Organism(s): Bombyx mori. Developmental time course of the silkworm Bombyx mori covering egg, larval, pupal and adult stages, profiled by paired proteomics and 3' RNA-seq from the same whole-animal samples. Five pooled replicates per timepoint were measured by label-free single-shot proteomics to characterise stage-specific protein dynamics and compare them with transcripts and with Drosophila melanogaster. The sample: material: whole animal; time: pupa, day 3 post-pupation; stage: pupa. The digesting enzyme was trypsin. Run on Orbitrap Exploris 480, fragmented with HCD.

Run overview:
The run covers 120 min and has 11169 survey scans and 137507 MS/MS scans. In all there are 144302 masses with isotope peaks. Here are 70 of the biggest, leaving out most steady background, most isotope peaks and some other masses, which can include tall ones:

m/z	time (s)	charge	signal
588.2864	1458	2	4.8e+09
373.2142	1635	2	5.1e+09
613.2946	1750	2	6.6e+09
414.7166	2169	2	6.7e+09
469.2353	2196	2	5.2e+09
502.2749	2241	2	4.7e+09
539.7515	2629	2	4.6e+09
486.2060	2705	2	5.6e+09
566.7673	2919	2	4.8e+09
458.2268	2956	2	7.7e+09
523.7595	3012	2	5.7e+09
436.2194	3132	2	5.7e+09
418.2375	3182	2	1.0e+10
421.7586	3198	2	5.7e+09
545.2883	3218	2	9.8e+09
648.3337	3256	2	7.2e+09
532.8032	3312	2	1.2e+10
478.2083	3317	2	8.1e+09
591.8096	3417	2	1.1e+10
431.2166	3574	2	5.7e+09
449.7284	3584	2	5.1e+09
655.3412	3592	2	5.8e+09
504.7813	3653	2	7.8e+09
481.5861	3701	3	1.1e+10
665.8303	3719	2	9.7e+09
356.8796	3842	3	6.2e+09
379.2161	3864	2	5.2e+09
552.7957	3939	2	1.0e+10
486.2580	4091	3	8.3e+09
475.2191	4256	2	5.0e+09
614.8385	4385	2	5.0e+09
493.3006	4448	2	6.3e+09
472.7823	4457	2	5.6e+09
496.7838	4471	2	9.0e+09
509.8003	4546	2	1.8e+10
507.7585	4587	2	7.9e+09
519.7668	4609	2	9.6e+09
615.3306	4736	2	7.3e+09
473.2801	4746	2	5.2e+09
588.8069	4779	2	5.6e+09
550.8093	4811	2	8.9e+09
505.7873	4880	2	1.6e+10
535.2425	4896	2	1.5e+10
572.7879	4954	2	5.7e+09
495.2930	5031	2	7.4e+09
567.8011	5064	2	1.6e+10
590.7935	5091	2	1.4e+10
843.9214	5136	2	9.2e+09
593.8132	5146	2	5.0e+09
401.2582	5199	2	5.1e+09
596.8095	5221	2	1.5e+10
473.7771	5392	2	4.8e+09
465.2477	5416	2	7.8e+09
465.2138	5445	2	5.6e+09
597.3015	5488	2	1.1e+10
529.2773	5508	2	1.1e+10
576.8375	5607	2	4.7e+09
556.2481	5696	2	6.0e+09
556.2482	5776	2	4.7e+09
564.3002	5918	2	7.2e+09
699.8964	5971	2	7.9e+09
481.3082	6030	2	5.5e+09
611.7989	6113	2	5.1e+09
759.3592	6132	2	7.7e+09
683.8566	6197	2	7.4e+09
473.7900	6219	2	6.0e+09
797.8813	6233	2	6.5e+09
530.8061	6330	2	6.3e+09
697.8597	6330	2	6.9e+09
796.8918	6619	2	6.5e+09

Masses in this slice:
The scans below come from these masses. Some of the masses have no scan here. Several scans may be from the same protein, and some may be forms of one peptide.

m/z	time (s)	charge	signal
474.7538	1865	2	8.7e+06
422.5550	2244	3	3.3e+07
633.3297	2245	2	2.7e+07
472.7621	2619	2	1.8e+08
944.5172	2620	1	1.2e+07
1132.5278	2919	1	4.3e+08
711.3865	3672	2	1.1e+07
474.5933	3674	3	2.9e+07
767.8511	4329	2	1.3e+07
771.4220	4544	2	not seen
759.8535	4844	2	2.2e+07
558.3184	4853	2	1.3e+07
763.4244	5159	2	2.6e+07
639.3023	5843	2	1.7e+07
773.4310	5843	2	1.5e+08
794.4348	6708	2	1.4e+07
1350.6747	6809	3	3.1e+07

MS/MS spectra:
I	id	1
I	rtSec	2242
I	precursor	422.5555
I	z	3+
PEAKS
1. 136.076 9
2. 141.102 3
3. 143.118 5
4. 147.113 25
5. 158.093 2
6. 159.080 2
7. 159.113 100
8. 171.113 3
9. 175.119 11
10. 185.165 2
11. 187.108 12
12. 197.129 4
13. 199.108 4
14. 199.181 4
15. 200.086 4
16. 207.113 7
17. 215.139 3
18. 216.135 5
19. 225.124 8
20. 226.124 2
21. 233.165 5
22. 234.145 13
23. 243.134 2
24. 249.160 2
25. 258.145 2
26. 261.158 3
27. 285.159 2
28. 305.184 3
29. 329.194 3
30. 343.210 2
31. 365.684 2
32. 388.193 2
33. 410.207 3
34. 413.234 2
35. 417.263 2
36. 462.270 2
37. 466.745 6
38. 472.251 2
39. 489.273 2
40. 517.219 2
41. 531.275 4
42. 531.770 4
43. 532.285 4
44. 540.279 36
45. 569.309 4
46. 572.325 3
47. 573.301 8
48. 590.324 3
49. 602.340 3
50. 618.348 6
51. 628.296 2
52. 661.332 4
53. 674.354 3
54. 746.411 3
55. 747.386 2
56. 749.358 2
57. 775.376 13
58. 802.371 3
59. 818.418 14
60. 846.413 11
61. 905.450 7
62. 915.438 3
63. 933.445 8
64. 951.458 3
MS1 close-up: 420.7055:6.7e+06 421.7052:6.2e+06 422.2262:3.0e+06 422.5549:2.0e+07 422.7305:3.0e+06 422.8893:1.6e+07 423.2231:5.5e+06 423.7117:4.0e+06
Putative peptide: SVFIRDENASK
How sure: confident, 99%
From: Pyruvate carboxylase (A0A8R1WHX8)
Assignments: [(147.113, "y1"), (159.113, "a2"), (187.108, "b2"), (216.135, "y2-18"), (233.165, "int(FI-28)"), (234.145, "y2"), (261.158, "int(FI)"), (305.184, "y3"), (410.207, "y7^2+"), (417.263, "int(FIR)"), (466.745, "y8^2+"), (531.275, "y9-18^2+"), (531.770, "y9-17^2+"), (540.279, "y9^2+"), (802.371, "y7-17")]

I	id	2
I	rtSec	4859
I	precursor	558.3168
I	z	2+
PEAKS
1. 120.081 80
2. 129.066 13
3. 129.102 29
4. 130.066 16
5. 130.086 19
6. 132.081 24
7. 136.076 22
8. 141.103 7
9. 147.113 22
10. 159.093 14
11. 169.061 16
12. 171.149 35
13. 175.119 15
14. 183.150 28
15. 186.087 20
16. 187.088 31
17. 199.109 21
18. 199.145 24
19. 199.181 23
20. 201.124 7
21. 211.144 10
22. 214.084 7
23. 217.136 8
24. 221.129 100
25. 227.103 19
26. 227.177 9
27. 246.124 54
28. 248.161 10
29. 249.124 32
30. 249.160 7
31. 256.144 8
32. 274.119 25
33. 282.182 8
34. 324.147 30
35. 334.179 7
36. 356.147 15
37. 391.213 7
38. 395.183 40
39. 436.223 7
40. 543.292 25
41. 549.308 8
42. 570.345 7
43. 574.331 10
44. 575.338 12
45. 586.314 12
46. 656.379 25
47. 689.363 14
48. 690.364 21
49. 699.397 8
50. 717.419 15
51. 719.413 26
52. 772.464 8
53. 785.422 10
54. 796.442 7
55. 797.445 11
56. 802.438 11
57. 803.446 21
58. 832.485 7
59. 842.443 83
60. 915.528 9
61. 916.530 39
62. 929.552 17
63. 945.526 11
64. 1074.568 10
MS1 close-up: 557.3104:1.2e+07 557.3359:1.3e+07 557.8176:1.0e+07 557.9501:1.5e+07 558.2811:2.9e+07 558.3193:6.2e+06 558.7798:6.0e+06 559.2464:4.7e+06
Putative peptide: GQPIAVLSAMK isolated at M+1
How sure: probable, 90%
From: Pyruvate carboxylase (A0A8R1WHX8)
Assignments: [(129.102, "y1-18"), (130.086, "y1-17"), (147.113, "y1"), (169.061, "b2-17"), (186.087, "b2"), (436.223, "y4"), (549.308, "y5"), (719.413, "y7"), (929.552, "y9")]

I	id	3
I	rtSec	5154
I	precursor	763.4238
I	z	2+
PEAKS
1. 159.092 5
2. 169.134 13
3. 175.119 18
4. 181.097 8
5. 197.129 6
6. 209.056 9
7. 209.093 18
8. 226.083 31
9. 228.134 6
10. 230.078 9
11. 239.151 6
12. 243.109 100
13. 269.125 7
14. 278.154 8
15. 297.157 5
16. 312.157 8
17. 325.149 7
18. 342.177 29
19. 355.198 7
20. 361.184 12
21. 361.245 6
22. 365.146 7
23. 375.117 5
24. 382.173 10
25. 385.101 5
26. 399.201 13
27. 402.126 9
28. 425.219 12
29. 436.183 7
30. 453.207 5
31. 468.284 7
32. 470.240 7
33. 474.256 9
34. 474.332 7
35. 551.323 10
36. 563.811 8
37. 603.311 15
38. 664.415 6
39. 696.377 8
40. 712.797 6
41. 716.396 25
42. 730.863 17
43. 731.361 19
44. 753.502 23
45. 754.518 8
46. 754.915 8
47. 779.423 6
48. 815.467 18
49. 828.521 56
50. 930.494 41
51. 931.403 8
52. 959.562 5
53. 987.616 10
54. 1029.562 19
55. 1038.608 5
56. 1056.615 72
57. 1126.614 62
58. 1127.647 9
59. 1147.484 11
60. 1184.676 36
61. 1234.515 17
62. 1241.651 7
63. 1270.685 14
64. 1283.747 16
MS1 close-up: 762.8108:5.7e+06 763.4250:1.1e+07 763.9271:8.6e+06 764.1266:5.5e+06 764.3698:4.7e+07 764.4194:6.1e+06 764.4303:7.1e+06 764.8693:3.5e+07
Putative peptide: NQVGAPMPGTVLTIK
How sure: confident, 99%
From: Pyruvate carboxylase (A0A8R1WHX8)
Assignments: [(226.083, "b2-17"), (228.134, "int(QV)"), (243.109, "b2"), (325.149, "b3-17"), (342.177, "b3"), (355.198, "int(PGTV)"), (361.245, "y3"), (382.173, "b4-17"), (399.201, "b4"), (453.207, "b5-17"), (468.284, "int(PGTVL)"), (470.240, "b5"), (474.332, "y4"), (754.915, "precursor-17^2+"), (828.521, "y8"), (959.562, "y9"), (1038.608, "y10-18"), (1056.615, "y10"), (1127.647, "y11"), (1184.676, "y12"), (1283.747, "y13")]
Probable co-eluting peptide: GDNDPVDVIEIGER [z=2] - y1 175.119, y3 361.184, b4 402.126, y5 603.311, y6 716.396, y7 815.467, y8 930.494, y9 1029.562, y10 1126.614

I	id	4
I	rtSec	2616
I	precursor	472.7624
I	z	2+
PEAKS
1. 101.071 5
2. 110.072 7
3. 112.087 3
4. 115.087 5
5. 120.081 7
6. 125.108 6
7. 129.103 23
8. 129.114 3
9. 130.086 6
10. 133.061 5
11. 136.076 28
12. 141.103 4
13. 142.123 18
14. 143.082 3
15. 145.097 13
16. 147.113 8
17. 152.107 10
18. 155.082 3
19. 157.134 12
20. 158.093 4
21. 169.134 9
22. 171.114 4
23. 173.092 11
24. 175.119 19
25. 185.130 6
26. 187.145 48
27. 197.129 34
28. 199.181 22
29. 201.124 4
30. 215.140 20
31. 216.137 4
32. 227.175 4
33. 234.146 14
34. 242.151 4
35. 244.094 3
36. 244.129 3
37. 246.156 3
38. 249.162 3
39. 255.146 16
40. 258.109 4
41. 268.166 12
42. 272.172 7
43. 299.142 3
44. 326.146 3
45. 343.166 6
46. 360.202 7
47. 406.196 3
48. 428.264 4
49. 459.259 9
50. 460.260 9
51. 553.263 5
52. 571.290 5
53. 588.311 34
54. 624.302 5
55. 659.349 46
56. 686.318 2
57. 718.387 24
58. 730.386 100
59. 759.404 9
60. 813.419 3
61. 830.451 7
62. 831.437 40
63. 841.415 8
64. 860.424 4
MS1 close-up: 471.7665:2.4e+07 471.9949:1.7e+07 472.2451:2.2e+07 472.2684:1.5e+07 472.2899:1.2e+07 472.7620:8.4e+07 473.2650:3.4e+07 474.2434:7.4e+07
Putative peptide: LTAADINAR
How sure: confident, 99%
From: Pyruvate carboxylase (A0A8R1WHX8)
Assignments: [(112.087, "imm R-17"), (115.087, "int(AA-28)"), (129.114, "imm R"), (143.082, "int(AA)"), (145.097, "int(TA-28)"), (155.082, "int(TA-18)"), (158.093, "y1-17"), (173.092, "int(TA)"), (175.119, "y1"), (187.145, "a2"), (197.129, "b2-18"), (215.140, "b2"), (244.129, "int(TAA)"), (246.156, "y2"), (258.109, "int(AAD)"), (268.166, "b3-18"), (360.202, "y3"), (571.290, "y5-17"), (588.311, "y5"), (659.349, "y6"), (730.386, "y7"), (813.419, "y8-18"), (831.437, "y8")]

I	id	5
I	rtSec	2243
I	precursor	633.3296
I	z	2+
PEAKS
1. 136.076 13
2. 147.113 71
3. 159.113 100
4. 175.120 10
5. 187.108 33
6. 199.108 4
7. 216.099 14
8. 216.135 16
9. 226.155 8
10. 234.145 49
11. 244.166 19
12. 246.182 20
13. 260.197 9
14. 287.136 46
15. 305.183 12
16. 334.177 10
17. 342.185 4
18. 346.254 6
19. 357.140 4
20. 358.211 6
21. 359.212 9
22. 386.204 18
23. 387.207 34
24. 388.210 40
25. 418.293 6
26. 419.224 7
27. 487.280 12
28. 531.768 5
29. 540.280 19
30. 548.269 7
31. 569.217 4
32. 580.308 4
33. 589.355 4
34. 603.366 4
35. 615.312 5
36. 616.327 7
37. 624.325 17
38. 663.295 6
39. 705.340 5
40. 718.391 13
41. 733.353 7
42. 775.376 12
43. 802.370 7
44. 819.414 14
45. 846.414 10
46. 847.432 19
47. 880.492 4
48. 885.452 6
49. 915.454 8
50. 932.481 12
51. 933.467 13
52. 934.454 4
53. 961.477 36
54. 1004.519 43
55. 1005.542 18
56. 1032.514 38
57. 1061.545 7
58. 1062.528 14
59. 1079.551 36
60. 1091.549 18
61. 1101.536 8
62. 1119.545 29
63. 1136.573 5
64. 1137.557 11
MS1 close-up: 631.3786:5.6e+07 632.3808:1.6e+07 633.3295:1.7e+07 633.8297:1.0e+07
The same neutral mass as scan 1, in a different charge state and at about the same time. The peaks in common include that scan's b2, y1, y2, y3 and y9^2+.
Putative peptide: SVFIRDENASK
How sure: confident, 99%
From: Pyruvate carboxylase (A0A8R1WHX8)
Assignments: [(147.113, "y1"), (159.113, "a2"), (187.108, "b2"), (216.135, "y2-18"), (234.145, "y2"), (305.183, "y3"), (334.177, "b3"), (419.224, "y4"), (531.768, "y9-17^2+"), (540.280, "y9^2+"), (548.269, "y5"), (603.366, "b5"), (624.325, "precursor-18^2+"), (663.295, "y6"), (718.391, "b6"), (802.370, "y7-17"), (847.432, "b7"), (915.454, "y8-17"), (932.481, "y8"), (961.477, "b8"), (1004.519, "a9"), (1032.514, "b9"), (1061.545, "y9-18"), (1062.528, "y9-17"), (1079.551, "y9"), (1091.549, "a10"), (1101.536, "b10-18"), (1119.545, "b10")]

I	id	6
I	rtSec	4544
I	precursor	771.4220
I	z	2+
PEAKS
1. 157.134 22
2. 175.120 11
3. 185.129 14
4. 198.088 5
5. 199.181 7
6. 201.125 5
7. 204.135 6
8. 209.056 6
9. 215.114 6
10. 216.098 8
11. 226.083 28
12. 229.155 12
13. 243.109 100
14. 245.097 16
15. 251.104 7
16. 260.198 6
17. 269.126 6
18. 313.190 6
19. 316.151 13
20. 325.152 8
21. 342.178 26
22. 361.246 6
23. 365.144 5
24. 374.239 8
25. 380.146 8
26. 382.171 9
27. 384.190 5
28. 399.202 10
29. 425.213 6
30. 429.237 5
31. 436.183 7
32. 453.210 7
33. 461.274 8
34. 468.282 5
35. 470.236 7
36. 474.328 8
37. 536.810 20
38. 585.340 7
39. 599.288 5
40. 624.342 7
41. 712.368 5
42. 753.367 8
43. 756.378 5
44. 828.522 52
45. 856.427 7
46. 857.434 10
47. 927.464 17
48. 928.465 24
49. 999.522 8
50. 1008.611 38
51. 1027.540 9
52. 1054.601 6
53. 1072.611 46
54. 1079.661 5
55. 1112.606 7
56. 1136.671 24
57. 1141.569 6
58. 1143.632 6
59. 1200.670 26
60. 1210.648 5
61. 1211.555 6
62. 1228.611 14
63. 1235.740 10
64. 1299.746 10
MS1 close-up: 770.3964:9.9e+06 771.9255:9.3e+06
Against scan 3, this peptide measures about 16.00 Da heavier. Shared peaks include scan 3's b2, b3, b4, b5, y3, y4 and y8. Moved by the same mass: scan 3's y10 to 1072.611, y12 to 1200.670, y13 to 1299.746.
Putative peptide: NQVGAPM[Oxidation]PGTVLTIK
How sure: confident, 99%
From: Pyruvate carboxylase (A0A8R1WHX8)
Assignments: [(201.125, "int(TV)"), (215.114, "a2"), (226.083, "b2-17"), (243.109, "b2"), (245.097, "int(PM[Oxidation])"), (260.198, "y2"), (325.152, "b3-17"), (342.178, "b3"), (361.246, "y3"), (382.171, "b4-17"), (399.202, "b4"), (453.210, "b5-17"), (468.282, "int(PGTVL)"), (470.236, "b5"), (474.328, "y4"), (536.810, "y10^2+"), (599.288, "int(PM[Oxidation]PGTV)"), (828.522, "y8"), (1008.611, "y10-64"), (1054.601, "y10-18"), (1072.611, "y10"), (1136.671, "y12-64"), (1200.670, "y12"), (1235.740, "y13-64"), (1299.746, "y13")]
Probable co-eluting peptide: ALQSNVATMYSNLK [z=2] - b2 185.129, b3 313.190, y3 374.239, y4 461.274, y7 856.427, y8 927.464

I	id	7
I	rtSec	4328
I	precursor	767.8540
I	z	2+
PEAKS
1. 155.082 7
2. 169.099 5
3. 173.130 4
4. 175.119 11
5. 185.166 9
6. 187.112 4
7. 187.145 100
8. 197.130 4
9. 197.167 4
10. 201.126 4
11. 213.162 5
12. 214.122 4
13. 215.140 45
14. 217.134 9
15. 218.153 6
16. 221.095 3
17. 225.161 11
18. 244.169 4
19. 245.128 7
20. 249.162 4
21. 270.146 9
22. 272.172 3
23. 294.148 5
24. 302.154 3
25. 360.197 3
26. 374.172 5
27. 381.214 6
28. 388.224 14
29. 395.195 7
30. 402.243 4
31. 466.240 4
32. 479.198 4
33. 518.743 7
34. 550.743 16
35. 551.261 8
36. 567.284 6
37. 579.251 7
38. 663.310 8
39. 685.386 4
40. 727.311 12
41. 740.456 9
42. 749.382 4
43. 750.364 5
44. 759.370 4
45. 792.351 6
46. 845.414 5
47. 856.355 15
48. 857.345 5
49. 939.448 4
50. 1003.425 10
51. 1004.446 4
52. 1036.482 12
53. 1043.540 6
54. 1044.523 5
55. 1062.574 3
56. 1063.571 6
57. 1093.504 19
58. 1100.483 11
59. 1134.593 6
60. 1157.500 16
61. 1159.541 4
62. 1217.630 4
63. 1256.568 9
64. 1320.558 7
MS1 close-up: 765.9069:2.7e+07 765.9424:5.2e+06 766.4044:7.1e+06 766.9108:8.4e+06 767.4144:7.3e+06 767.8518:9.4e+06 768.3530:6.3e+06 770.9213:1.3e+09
Putative peptide: TLYGPFEC[Carbamidomethyl]TATM[Oxidation]K
How sure: confident, 99%
From: Pyruvate carboxylase (A0A8R1WHX8)
Assignments: [(155.082, "int(GP)"), (187.145, "a2"), (197.130, "b2-18"), (215.140, "b2"), (217.134, "int(PF-28)"), (221.095, "int(YG)"), (245.128, "int(PF)"), (294.148, "y2"), (360.197, "b3-18"), (374.172, "int(PFE)"), (395.195, "y3"), (466.240, "y4"), (518.743, "y9-64^2+"), (550.743, "y9^2+"), (567.284, "y5"), (579.251, "y10^2+"), (663.310, "y6-64"), (727.311, "y6"), (856.355, "y7"), (1003.425, "y8"), (1036.482, "y9-64"), (1093.504, "y10-64"), (1100.483, "y9"), (1157.500, "y10"), (1256.568, "y11-64"), (1320.558, "y11")]

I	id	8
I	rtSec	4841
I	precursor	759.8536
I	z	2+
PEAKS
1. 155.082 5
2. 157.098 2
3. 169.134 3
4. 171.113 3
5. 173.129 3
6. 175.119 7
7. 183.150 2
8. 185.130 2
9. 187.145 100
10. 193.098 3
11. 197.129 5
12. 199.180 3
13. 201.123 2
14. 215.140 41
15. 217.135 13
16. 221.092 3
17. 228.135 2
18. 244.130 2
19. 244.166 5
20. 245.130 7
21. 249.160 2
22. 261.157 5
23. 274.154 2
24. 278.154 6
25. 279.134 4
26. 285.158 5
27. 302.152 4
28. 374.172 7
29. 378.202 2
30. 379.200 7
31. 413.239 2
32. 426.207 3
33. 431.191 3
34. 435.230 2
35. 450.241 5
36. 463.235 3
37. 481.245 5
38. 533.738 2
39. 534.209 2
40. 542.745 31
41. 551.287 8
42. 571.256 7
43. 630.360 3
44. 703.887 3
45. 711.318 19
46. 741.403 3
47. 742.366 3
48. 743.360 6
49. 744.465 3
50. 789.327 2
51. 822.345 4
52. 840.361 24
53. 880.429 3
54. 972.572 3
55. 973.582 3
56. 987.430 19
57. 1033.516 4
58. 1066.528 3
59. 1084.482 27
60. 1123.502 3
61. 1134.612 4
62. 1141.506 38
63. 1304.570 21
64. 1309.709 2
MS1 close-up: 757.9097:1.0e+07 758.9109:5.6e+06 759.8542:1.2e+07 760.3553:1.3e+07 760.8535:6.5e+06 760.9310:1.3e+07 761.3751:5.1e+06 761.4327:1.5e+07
Against scan 7, this peptide measures about 16.00 Da lighter. Shared peaks include scan 7's b2. Moved by the same mass: scan 7's y2 to 278.154, y3 to 379.200, y4 to 450.241, y5 to 551.287, y6 to 711.318.
Putative peptide: TLYGPFEC[Carbamidomethyl]TATMK
How sure: confident, 99%
From: Pyruvate carboxylase (A0A8R1WHX8)
Assignments: [(155.082, "int(GP)"), (187.145, "a2"), (193.098, "int(YG-28)"), (197.129, "b2-18"), (215.140, "b2"), (217.135, "int(PF-28)"), (221.092, "int(YG)"), (245.130, "int(PF)"), (278.154, "y2"), (302.152, "int(GPF)"), (374.172, "int(PFE)"), (378.202, "b3"), (379.200, "y3"), (431.191, "int(GPFE)"), (435.230, "b4"), (450.241, "y4"), (533.738, "y9-18^2+"), (542.745, "y9^2+"), (551.287, "y5"), (571.256, "y10^2+"), (711.318, "y6"), (822.345, "y7-18"), (840.361, "y7"), (987.430, "y8"), (1084.482, "y9"), (1123.502, "y10-18"), (1141.506, "y10"), (1304.570, "y11")]

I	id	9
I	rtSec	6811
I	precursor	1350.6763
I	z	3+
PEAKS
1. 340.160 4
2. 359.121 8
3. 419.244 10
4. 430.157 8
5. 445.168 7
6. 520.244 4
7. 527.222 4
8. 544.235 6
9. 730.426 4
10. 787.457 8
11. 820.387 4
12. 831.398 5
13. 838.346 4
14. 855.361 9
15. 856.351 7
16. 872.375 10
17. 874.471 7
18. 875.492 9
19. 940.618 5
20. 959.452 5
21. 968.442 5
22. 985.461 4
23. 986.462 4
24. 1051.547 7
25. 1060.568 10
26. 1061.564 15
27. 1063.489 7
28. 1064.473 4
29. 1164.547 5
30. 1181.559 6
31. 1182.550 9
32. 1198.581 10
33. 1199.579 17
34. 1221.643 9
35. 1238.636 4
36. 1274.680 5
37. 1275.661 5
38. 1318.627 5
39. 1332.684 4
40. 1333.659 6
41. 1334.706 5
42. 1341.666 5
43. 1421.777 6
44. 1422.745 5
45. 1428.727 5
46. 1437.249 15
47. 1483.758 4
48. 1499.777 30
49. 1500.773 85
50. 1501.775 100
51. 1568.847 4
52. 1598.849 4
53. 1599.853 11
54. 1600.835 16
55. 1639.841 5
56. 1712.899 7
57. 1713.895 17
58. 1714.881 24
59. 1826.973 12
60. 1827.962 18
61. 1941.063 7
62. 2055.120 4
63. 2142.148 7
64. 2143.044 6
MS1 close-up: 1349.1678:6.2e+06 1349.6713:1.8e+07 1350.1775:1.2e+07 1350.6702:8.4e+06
Putative peptide: SGNADVYLNEIPGGQYTNLQFQAFSLGLGSQFEEVKK isolated at M+1
How sure: probable, 85%
From: Pyruvate carboxylase (A0A8R1WHX8)
Assignments: [(445.168, "b5"), (544.235, "b6"), (820.387, "b8"), (1051.547, "y9"), (1063.489, "b10"), (1221.643, "y11"), (1334.706, "y12"), (1421.777, "y13"), (1428.727, "y26-17^2+"), (1437.249, "y26^2+"), (1568.847, "y14"), (1639.841, "y15")]

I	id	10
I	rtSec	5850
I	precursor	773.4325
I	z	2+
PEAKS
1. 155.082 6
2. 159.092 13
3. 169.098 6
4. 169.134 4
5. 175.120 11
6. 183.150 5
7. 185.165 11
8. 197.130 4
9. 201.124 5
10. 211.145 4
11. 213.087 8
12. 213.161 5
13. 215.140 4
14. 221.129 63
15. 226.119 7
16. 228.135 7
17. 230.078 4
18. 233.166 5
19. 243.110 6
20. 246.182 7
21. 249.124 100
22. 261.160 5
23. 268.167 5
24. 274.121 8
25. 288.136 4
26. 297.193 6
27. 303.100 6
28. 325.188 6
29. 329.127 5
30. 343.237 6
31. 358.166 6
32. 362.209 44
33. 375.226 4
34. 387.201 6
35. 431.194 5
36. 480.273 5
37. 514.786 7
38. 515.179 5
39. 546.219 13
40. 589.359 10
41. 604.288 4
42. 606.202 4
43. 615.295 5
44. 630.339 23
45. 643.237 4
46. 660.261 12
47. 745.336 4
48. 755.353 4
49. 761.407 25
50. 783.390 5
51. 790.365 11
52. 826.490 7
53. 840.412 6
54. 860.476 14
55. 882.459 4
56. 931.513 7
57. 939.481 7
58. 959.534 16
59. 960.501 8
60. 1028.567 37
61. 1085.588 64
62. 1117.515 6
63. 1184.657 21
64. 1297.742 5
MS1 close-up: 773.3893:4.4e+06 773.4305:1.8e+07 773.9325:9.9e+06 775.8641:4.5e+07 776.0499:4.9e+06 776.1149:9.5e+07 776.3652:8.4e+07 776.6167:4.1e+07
Putative peptide: TFLVGPAVGDTIEVK
How sure: confident, 99%
From: Pyruvate carboxylase (A0A8R1WHX8)
Assignments: [(155.082, "int(GP)"), (169.098, "int(PA)"), (185.165, "int(LV-28)"), (197.130, "int(TI-18)"), (213.161, "int(LV)"), (215.140, "int(TI)"), (221.129, "a2"), (226.119, "int(GPA)"), (228.135, "int(AVG)"), (233.166, "int(FL-28)"), (246.182, "y2"), (249.124, "b2"), (261.160, "int(FL)"), (268.167, "int(PAV)"), (325.188, "int(VGPA)"), (362.209, "b3"), (375.226, "y3"), (514.786, "y10^2+"), (589.359, "y5"), (761.407, "y7"), (860.476, "y8"), (931.513, "y9"), (1028.567, "y10"), (1085.588, "y11"), (1184.657, "y12"), (1297.742, "y13")]

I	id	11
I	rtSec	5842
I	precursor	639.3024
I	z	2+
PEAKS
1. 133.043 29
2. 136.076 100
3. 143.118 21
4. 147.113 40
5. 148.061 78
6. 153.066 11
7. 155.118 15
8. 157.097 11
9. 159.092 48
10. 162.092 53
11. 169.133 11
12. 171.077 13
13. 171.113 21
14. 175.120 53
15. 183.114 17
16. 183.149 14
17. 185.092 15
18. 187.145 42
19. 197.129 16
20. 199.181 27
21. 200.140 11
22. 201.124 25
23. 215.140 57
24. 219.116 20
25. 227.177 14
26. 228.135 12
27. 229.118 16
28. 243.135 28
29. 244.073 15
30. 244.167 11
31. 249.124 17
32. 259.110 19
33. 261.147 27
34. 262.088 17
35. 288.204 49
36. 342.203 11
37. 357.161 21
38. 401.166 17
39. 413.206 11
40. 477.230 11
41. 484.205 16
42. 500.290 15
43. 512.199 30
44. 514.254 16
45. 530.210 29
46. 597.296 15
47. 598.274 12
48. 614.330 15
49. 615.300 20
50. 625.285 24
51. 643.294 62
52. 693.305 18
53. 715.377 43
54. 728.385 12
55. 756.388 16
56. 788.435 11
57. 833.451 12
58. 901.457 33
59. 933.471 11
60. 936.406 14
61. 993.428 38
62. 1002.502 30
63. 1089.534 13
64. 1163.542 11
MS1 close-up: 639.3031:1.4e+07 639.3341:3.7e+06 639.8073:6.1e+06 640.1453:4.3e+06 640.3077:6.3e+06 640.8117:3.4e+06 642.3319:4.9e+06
Putative peptide: LEGDDLIC[Carbamidomethyl]TIE
How sure: probable, 90%
From: Pyruvate carboxylase (A0A8R1WHX8)
Assignments: [(133.043, "imm C(cam)"), (148.061, "y1"), (215.140, "a2"), (243.135, "b2"), (261.147, "y2"), (342.203, "int(DLI)"), (401.166, "int(GDDL)"), (512.199, "b5-18"), (530.210, "b5"), (615.300, "a6"), (625.285, "b6-18"), (643.294, "b6"), (728.385, "a7"), (756.388, "b7")]

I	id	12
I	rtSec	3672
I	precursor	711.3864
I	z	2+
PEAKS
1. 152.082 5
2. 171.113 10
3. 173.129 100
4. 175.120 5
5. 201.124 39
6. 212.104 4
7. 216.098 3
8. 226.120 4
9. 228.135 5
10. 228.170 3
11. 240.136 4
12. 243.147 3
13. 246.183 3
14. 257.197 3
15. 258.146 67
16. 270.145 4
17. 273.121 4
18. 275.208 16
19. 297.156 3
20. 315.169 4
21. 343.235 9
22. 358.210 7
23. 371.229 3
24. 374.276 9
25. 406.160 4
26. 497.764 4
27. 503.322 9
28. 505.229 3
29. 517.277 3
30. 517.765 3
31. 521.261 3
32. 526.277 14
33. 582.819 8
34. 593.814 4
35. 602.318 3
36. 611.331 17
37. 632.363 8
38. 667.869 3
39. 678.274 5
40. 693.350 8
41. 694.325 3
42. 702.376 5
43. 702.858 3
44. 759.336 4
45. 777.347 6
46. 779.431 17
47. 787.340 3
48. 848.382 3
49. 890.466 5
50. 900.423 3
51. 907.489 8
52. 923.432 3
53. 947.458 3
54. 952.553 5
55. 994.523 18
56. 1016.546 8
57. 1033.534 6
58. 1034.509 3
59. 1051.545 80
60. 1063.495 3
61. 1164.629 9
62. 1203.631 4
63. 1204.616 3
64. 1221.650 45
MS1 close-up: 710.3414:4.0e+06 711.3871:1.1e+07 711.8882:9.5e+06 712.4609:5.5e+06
Putative peptide: SLGLGSQFEEVKK
How sure: confident, 99%
From: Pyruvate carboxylase (A0A8R1WHX8)
Assignments: [(171.113, "int(LG)"), (173.129, "a2"), (201.124, "b2"), (216.098, "int(SQ)"), (228.135, "int(GLG)"), (228.170, "int(VK)"), (240.136, "b3-18"), (257.197, "y2-18"), (258.146, "b3"), (273.121, "int(GSQ)"), (275.208, "y2"), (315.169, "int(GLGS)"), (343.235, "a4"), (371.229, "b4"), (374.276, "y3"), (406.160, "int(FEE)"), (497.764, "y8^2+"), (503.322, "y4"), (505.229, "int(FEEV)"), (517.765, "y9-17^2+"), (526.277, "y9^2+"), (582.819, "y10^2+"), (602.318, "y11-18^2+"), (611.331, "y11^2+"), (632.363, "y5"), (667.869, "y12^2+"), (702.376, "precursor-18^2+"), (779.431, "y6"), (890.466, "y7-17"), (907.489, "y7"), (994.523, "y8"), (1033.534, "y9-18"), (1034.509, "y9-17"), (1051.545, "y9"), (1164.629, "y10"), (1203.631, "y11-18"), (1204.616, "y11-17"), (1221.650, "y11")]

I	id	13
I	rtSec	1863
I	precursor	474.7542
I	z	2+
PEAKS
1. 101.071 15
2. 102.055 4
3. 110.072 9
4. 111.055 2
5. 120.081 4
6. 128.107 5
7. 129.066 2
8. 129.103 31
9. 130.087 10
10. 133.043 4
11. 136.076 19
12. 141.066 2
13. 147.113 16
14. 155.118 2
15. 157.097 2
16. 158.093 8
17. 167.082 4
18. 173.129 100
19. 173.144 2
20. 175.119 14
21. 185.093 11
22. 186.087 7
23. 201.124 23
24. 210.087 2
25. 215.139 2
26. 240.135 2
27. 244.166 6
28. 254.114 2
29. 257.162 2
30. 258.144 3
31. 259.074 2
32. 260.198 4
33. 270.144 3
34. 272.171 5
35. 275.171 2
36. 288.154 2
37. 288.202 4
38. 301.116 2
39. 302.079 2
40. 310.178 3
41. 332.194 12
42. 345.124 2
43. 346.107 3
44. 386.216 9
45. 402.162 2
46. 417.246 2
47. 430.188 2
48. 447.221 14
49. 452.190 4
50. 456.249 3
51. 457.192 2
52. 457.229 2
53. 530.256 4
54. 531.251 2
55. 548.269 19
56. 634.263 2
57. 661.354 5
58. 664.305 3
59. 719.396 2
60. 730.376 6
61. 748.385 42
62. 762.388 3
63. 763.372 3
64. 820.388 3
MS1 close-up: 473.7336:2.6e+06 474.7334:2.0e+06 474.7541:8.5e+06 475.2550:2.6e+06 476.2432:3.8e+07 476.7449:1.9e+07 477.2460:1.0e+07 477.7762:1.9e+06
Putative peptide: TVSITN[Deamidated]GQK
How sure: confident, 99%
From: Pyruvate carboxylase (A0A8R1WHX8)
Assignments: [(101.071, "imm Q"), (129.103, "y1-18"), (130.087, "y1-17"), (147.113, "y1"), (158.093, "int(GQ-28)"), (173.129, "a2"), (186.087, "int(GQ)"), (201.124, "b2"), (215.139, "int(IT)"), (257.162, "y2-18"), (258.144, "y2-17"), (270.144, "b3-18"), (275.171, "y2"), (288.154, "b3"), (301.116, "int(N[Deamidated]GQ)"), (332.194, "y3"), (402.162, "int(TN[Deamidated]GQ)"), (447.221, "y4"), (530.256, "y5-18"), (548.269, "y5"), (661.354, "y6"), (730.376, "y7-18"), (748.385, "y7")]

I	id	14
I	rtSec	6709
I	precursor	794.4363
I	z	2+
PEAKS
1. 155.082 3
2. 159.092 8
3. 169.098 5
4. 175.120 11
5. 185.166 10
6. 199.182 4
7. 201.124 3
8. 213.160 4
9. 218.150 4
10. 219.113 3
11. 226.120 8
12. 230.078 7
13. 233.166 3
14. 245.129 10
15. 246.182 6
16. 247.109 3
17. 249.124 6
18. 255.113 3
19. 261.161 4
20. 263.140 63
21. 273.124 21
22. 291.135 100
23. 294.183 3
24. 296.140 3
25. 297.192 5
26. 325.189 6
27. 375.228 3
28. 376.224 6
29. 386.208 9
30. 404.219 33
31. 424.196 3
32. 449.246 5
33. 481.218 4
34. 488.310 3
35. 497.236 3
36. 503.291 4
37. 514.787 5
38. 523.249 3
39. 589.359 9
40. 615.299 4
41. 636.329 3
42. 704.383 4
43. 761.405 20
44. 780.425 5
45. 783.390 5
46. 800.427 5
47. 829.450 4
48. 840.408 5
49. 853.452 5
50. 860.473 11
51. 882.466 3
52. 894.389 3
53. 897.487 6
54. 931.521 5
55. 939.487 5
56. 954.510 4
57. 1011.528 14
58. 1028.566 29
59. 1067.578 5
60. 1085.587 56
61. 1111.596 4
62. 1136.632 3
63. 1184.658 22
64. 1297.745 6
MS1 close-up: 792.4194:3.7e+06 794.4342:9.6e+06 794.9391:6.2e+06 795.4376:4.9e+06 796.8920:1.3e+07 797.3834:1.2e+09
Compared with scan 10, the neutral mass is about 42.01 Da heavier. Recurring here: scan 10's y7, y8, y9, y10, y10^2+, y11, y12 and y13. Shifted by that mass: scan 10's b2 to 291.135, b3 to 404.219.
Putative peptide: [Acetyl]-TFLVGPAVGDTIEVK
How sure: likely, 80%
From: Pyruvate carboxylase (A0A8R1WHX8), if the peptide is right
Assignments: [(155.082, "int(GP)"), (169.098, "int(PA)"), (185.166, "int(LV-28)"), (213.160, "int(LV)"), (226.120, "int(GPA)"), (233.166, "int(FL-28)"), (246.182, "y2"), (261.161, "int(FL)"), (263.140, "a2"), (273.124, "b2-18"), (291.135, "b2"), (325.189, "int(VGPA)"), (375.228, "y3"), (376.224, "a3"), (386.208, "b3-18"), (404.219, "b3"), (488.310, "y4"), (503.291, "b4"), (514.787, "y10^2+"), (589.359, "y5"), (704.383, "y6"), (761.405, "y7"), (860.473, "y8"), (931.521, "y9"), (1011.528, "y10-17"), (1028.566, "y10"), (1067.578, "y11-18"), (1085.587, "y11"), (1184.658, "y12"), (1297.745, "y13")]

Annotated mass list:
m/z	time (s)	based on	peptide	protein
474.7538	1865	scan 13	TVSITN[Deamidated]GQK	Pyruvate carboxylase (A0A8R1WHX8)
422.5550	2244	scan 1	SVFIRDENASK	Pyruvate carboxylase (A0A8R1WHX8)
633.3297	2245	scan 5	SVFIRDENASK	Pyruvate carboxylase (A0A8R1WHX8)
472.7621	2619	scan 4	LTAADINAR	Pyruvate carboxylase (A0A8R1WHX8)
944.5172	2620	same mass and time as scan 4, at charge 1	LTAADINAR	Pyruvate carboxylase (A0A8R1WHX8)
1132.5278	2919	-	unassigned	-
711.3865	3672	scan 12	SLGLGSQFEEVKK	Pyruvate carboxylase (A0A8R1WHX8)
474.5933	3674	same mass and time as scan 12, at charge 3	SLGLGSQFEEVKK	Pyruvate carboxylase (A0A8R1WHX8)
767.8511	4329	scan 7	TLYGPFEC[Carbamidomethyl]TATM[Oxidation]K	Pyruvate carboxylase (A0A8R1WHX8)
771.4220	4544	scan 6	NQVGAPM[Oxidation]PGTVLTIK	Pyruvate carboxylase (A0A8R1WHX8)
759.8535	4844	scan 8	TLYGPFEC[Carbamidomethyl]TATMK	Pyruvate carboxylase (A0A8R1WHX8)
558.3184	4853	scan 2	GQPIAVLSAMK isolated at M+1	Pyruvate carboxylase (A0A8R1WHX8)
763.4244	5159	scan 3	NQVGAPMPGTVLTIK	Pyruvate carboxylase (A0A8R1WHX8)
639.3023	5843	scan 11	LEGDDLIC[Carbamidomethyl]TIE	Pyruvate carboxylase (A0A8R1WHX8)
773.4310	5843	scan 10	TFLVGPAVGDTIEVK	Pyruvate carboxylase (A0A8R1WHX8)
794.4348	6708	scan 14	[Acetyl]-TFLVGPAVGDTIEVK (uncertain)	Pyruvate carboxylase (A0A8R1WHX8), if the peptide is right
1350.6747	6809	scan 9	SGNADVYLNEIPGGQYTNLQFQAFSLGLGSQFEEVKK isolated at M+1	Pyruvate carboxylase (A0A8R1WHX8)

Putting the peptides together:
- Scans 1, 2, 3, 4, 5, 6, 7, 8, 9, 10, 11, 12 and 13: 10 peptides of Pyruvate carboxylase (A0A8R1WHX8). These scans cover residues 864-913, 947-955, 1057-1071, 1107-1117, 1131-1145, 1155-1165 and 1180-1199 of its 1199 residues. Scan 14 may belong here too.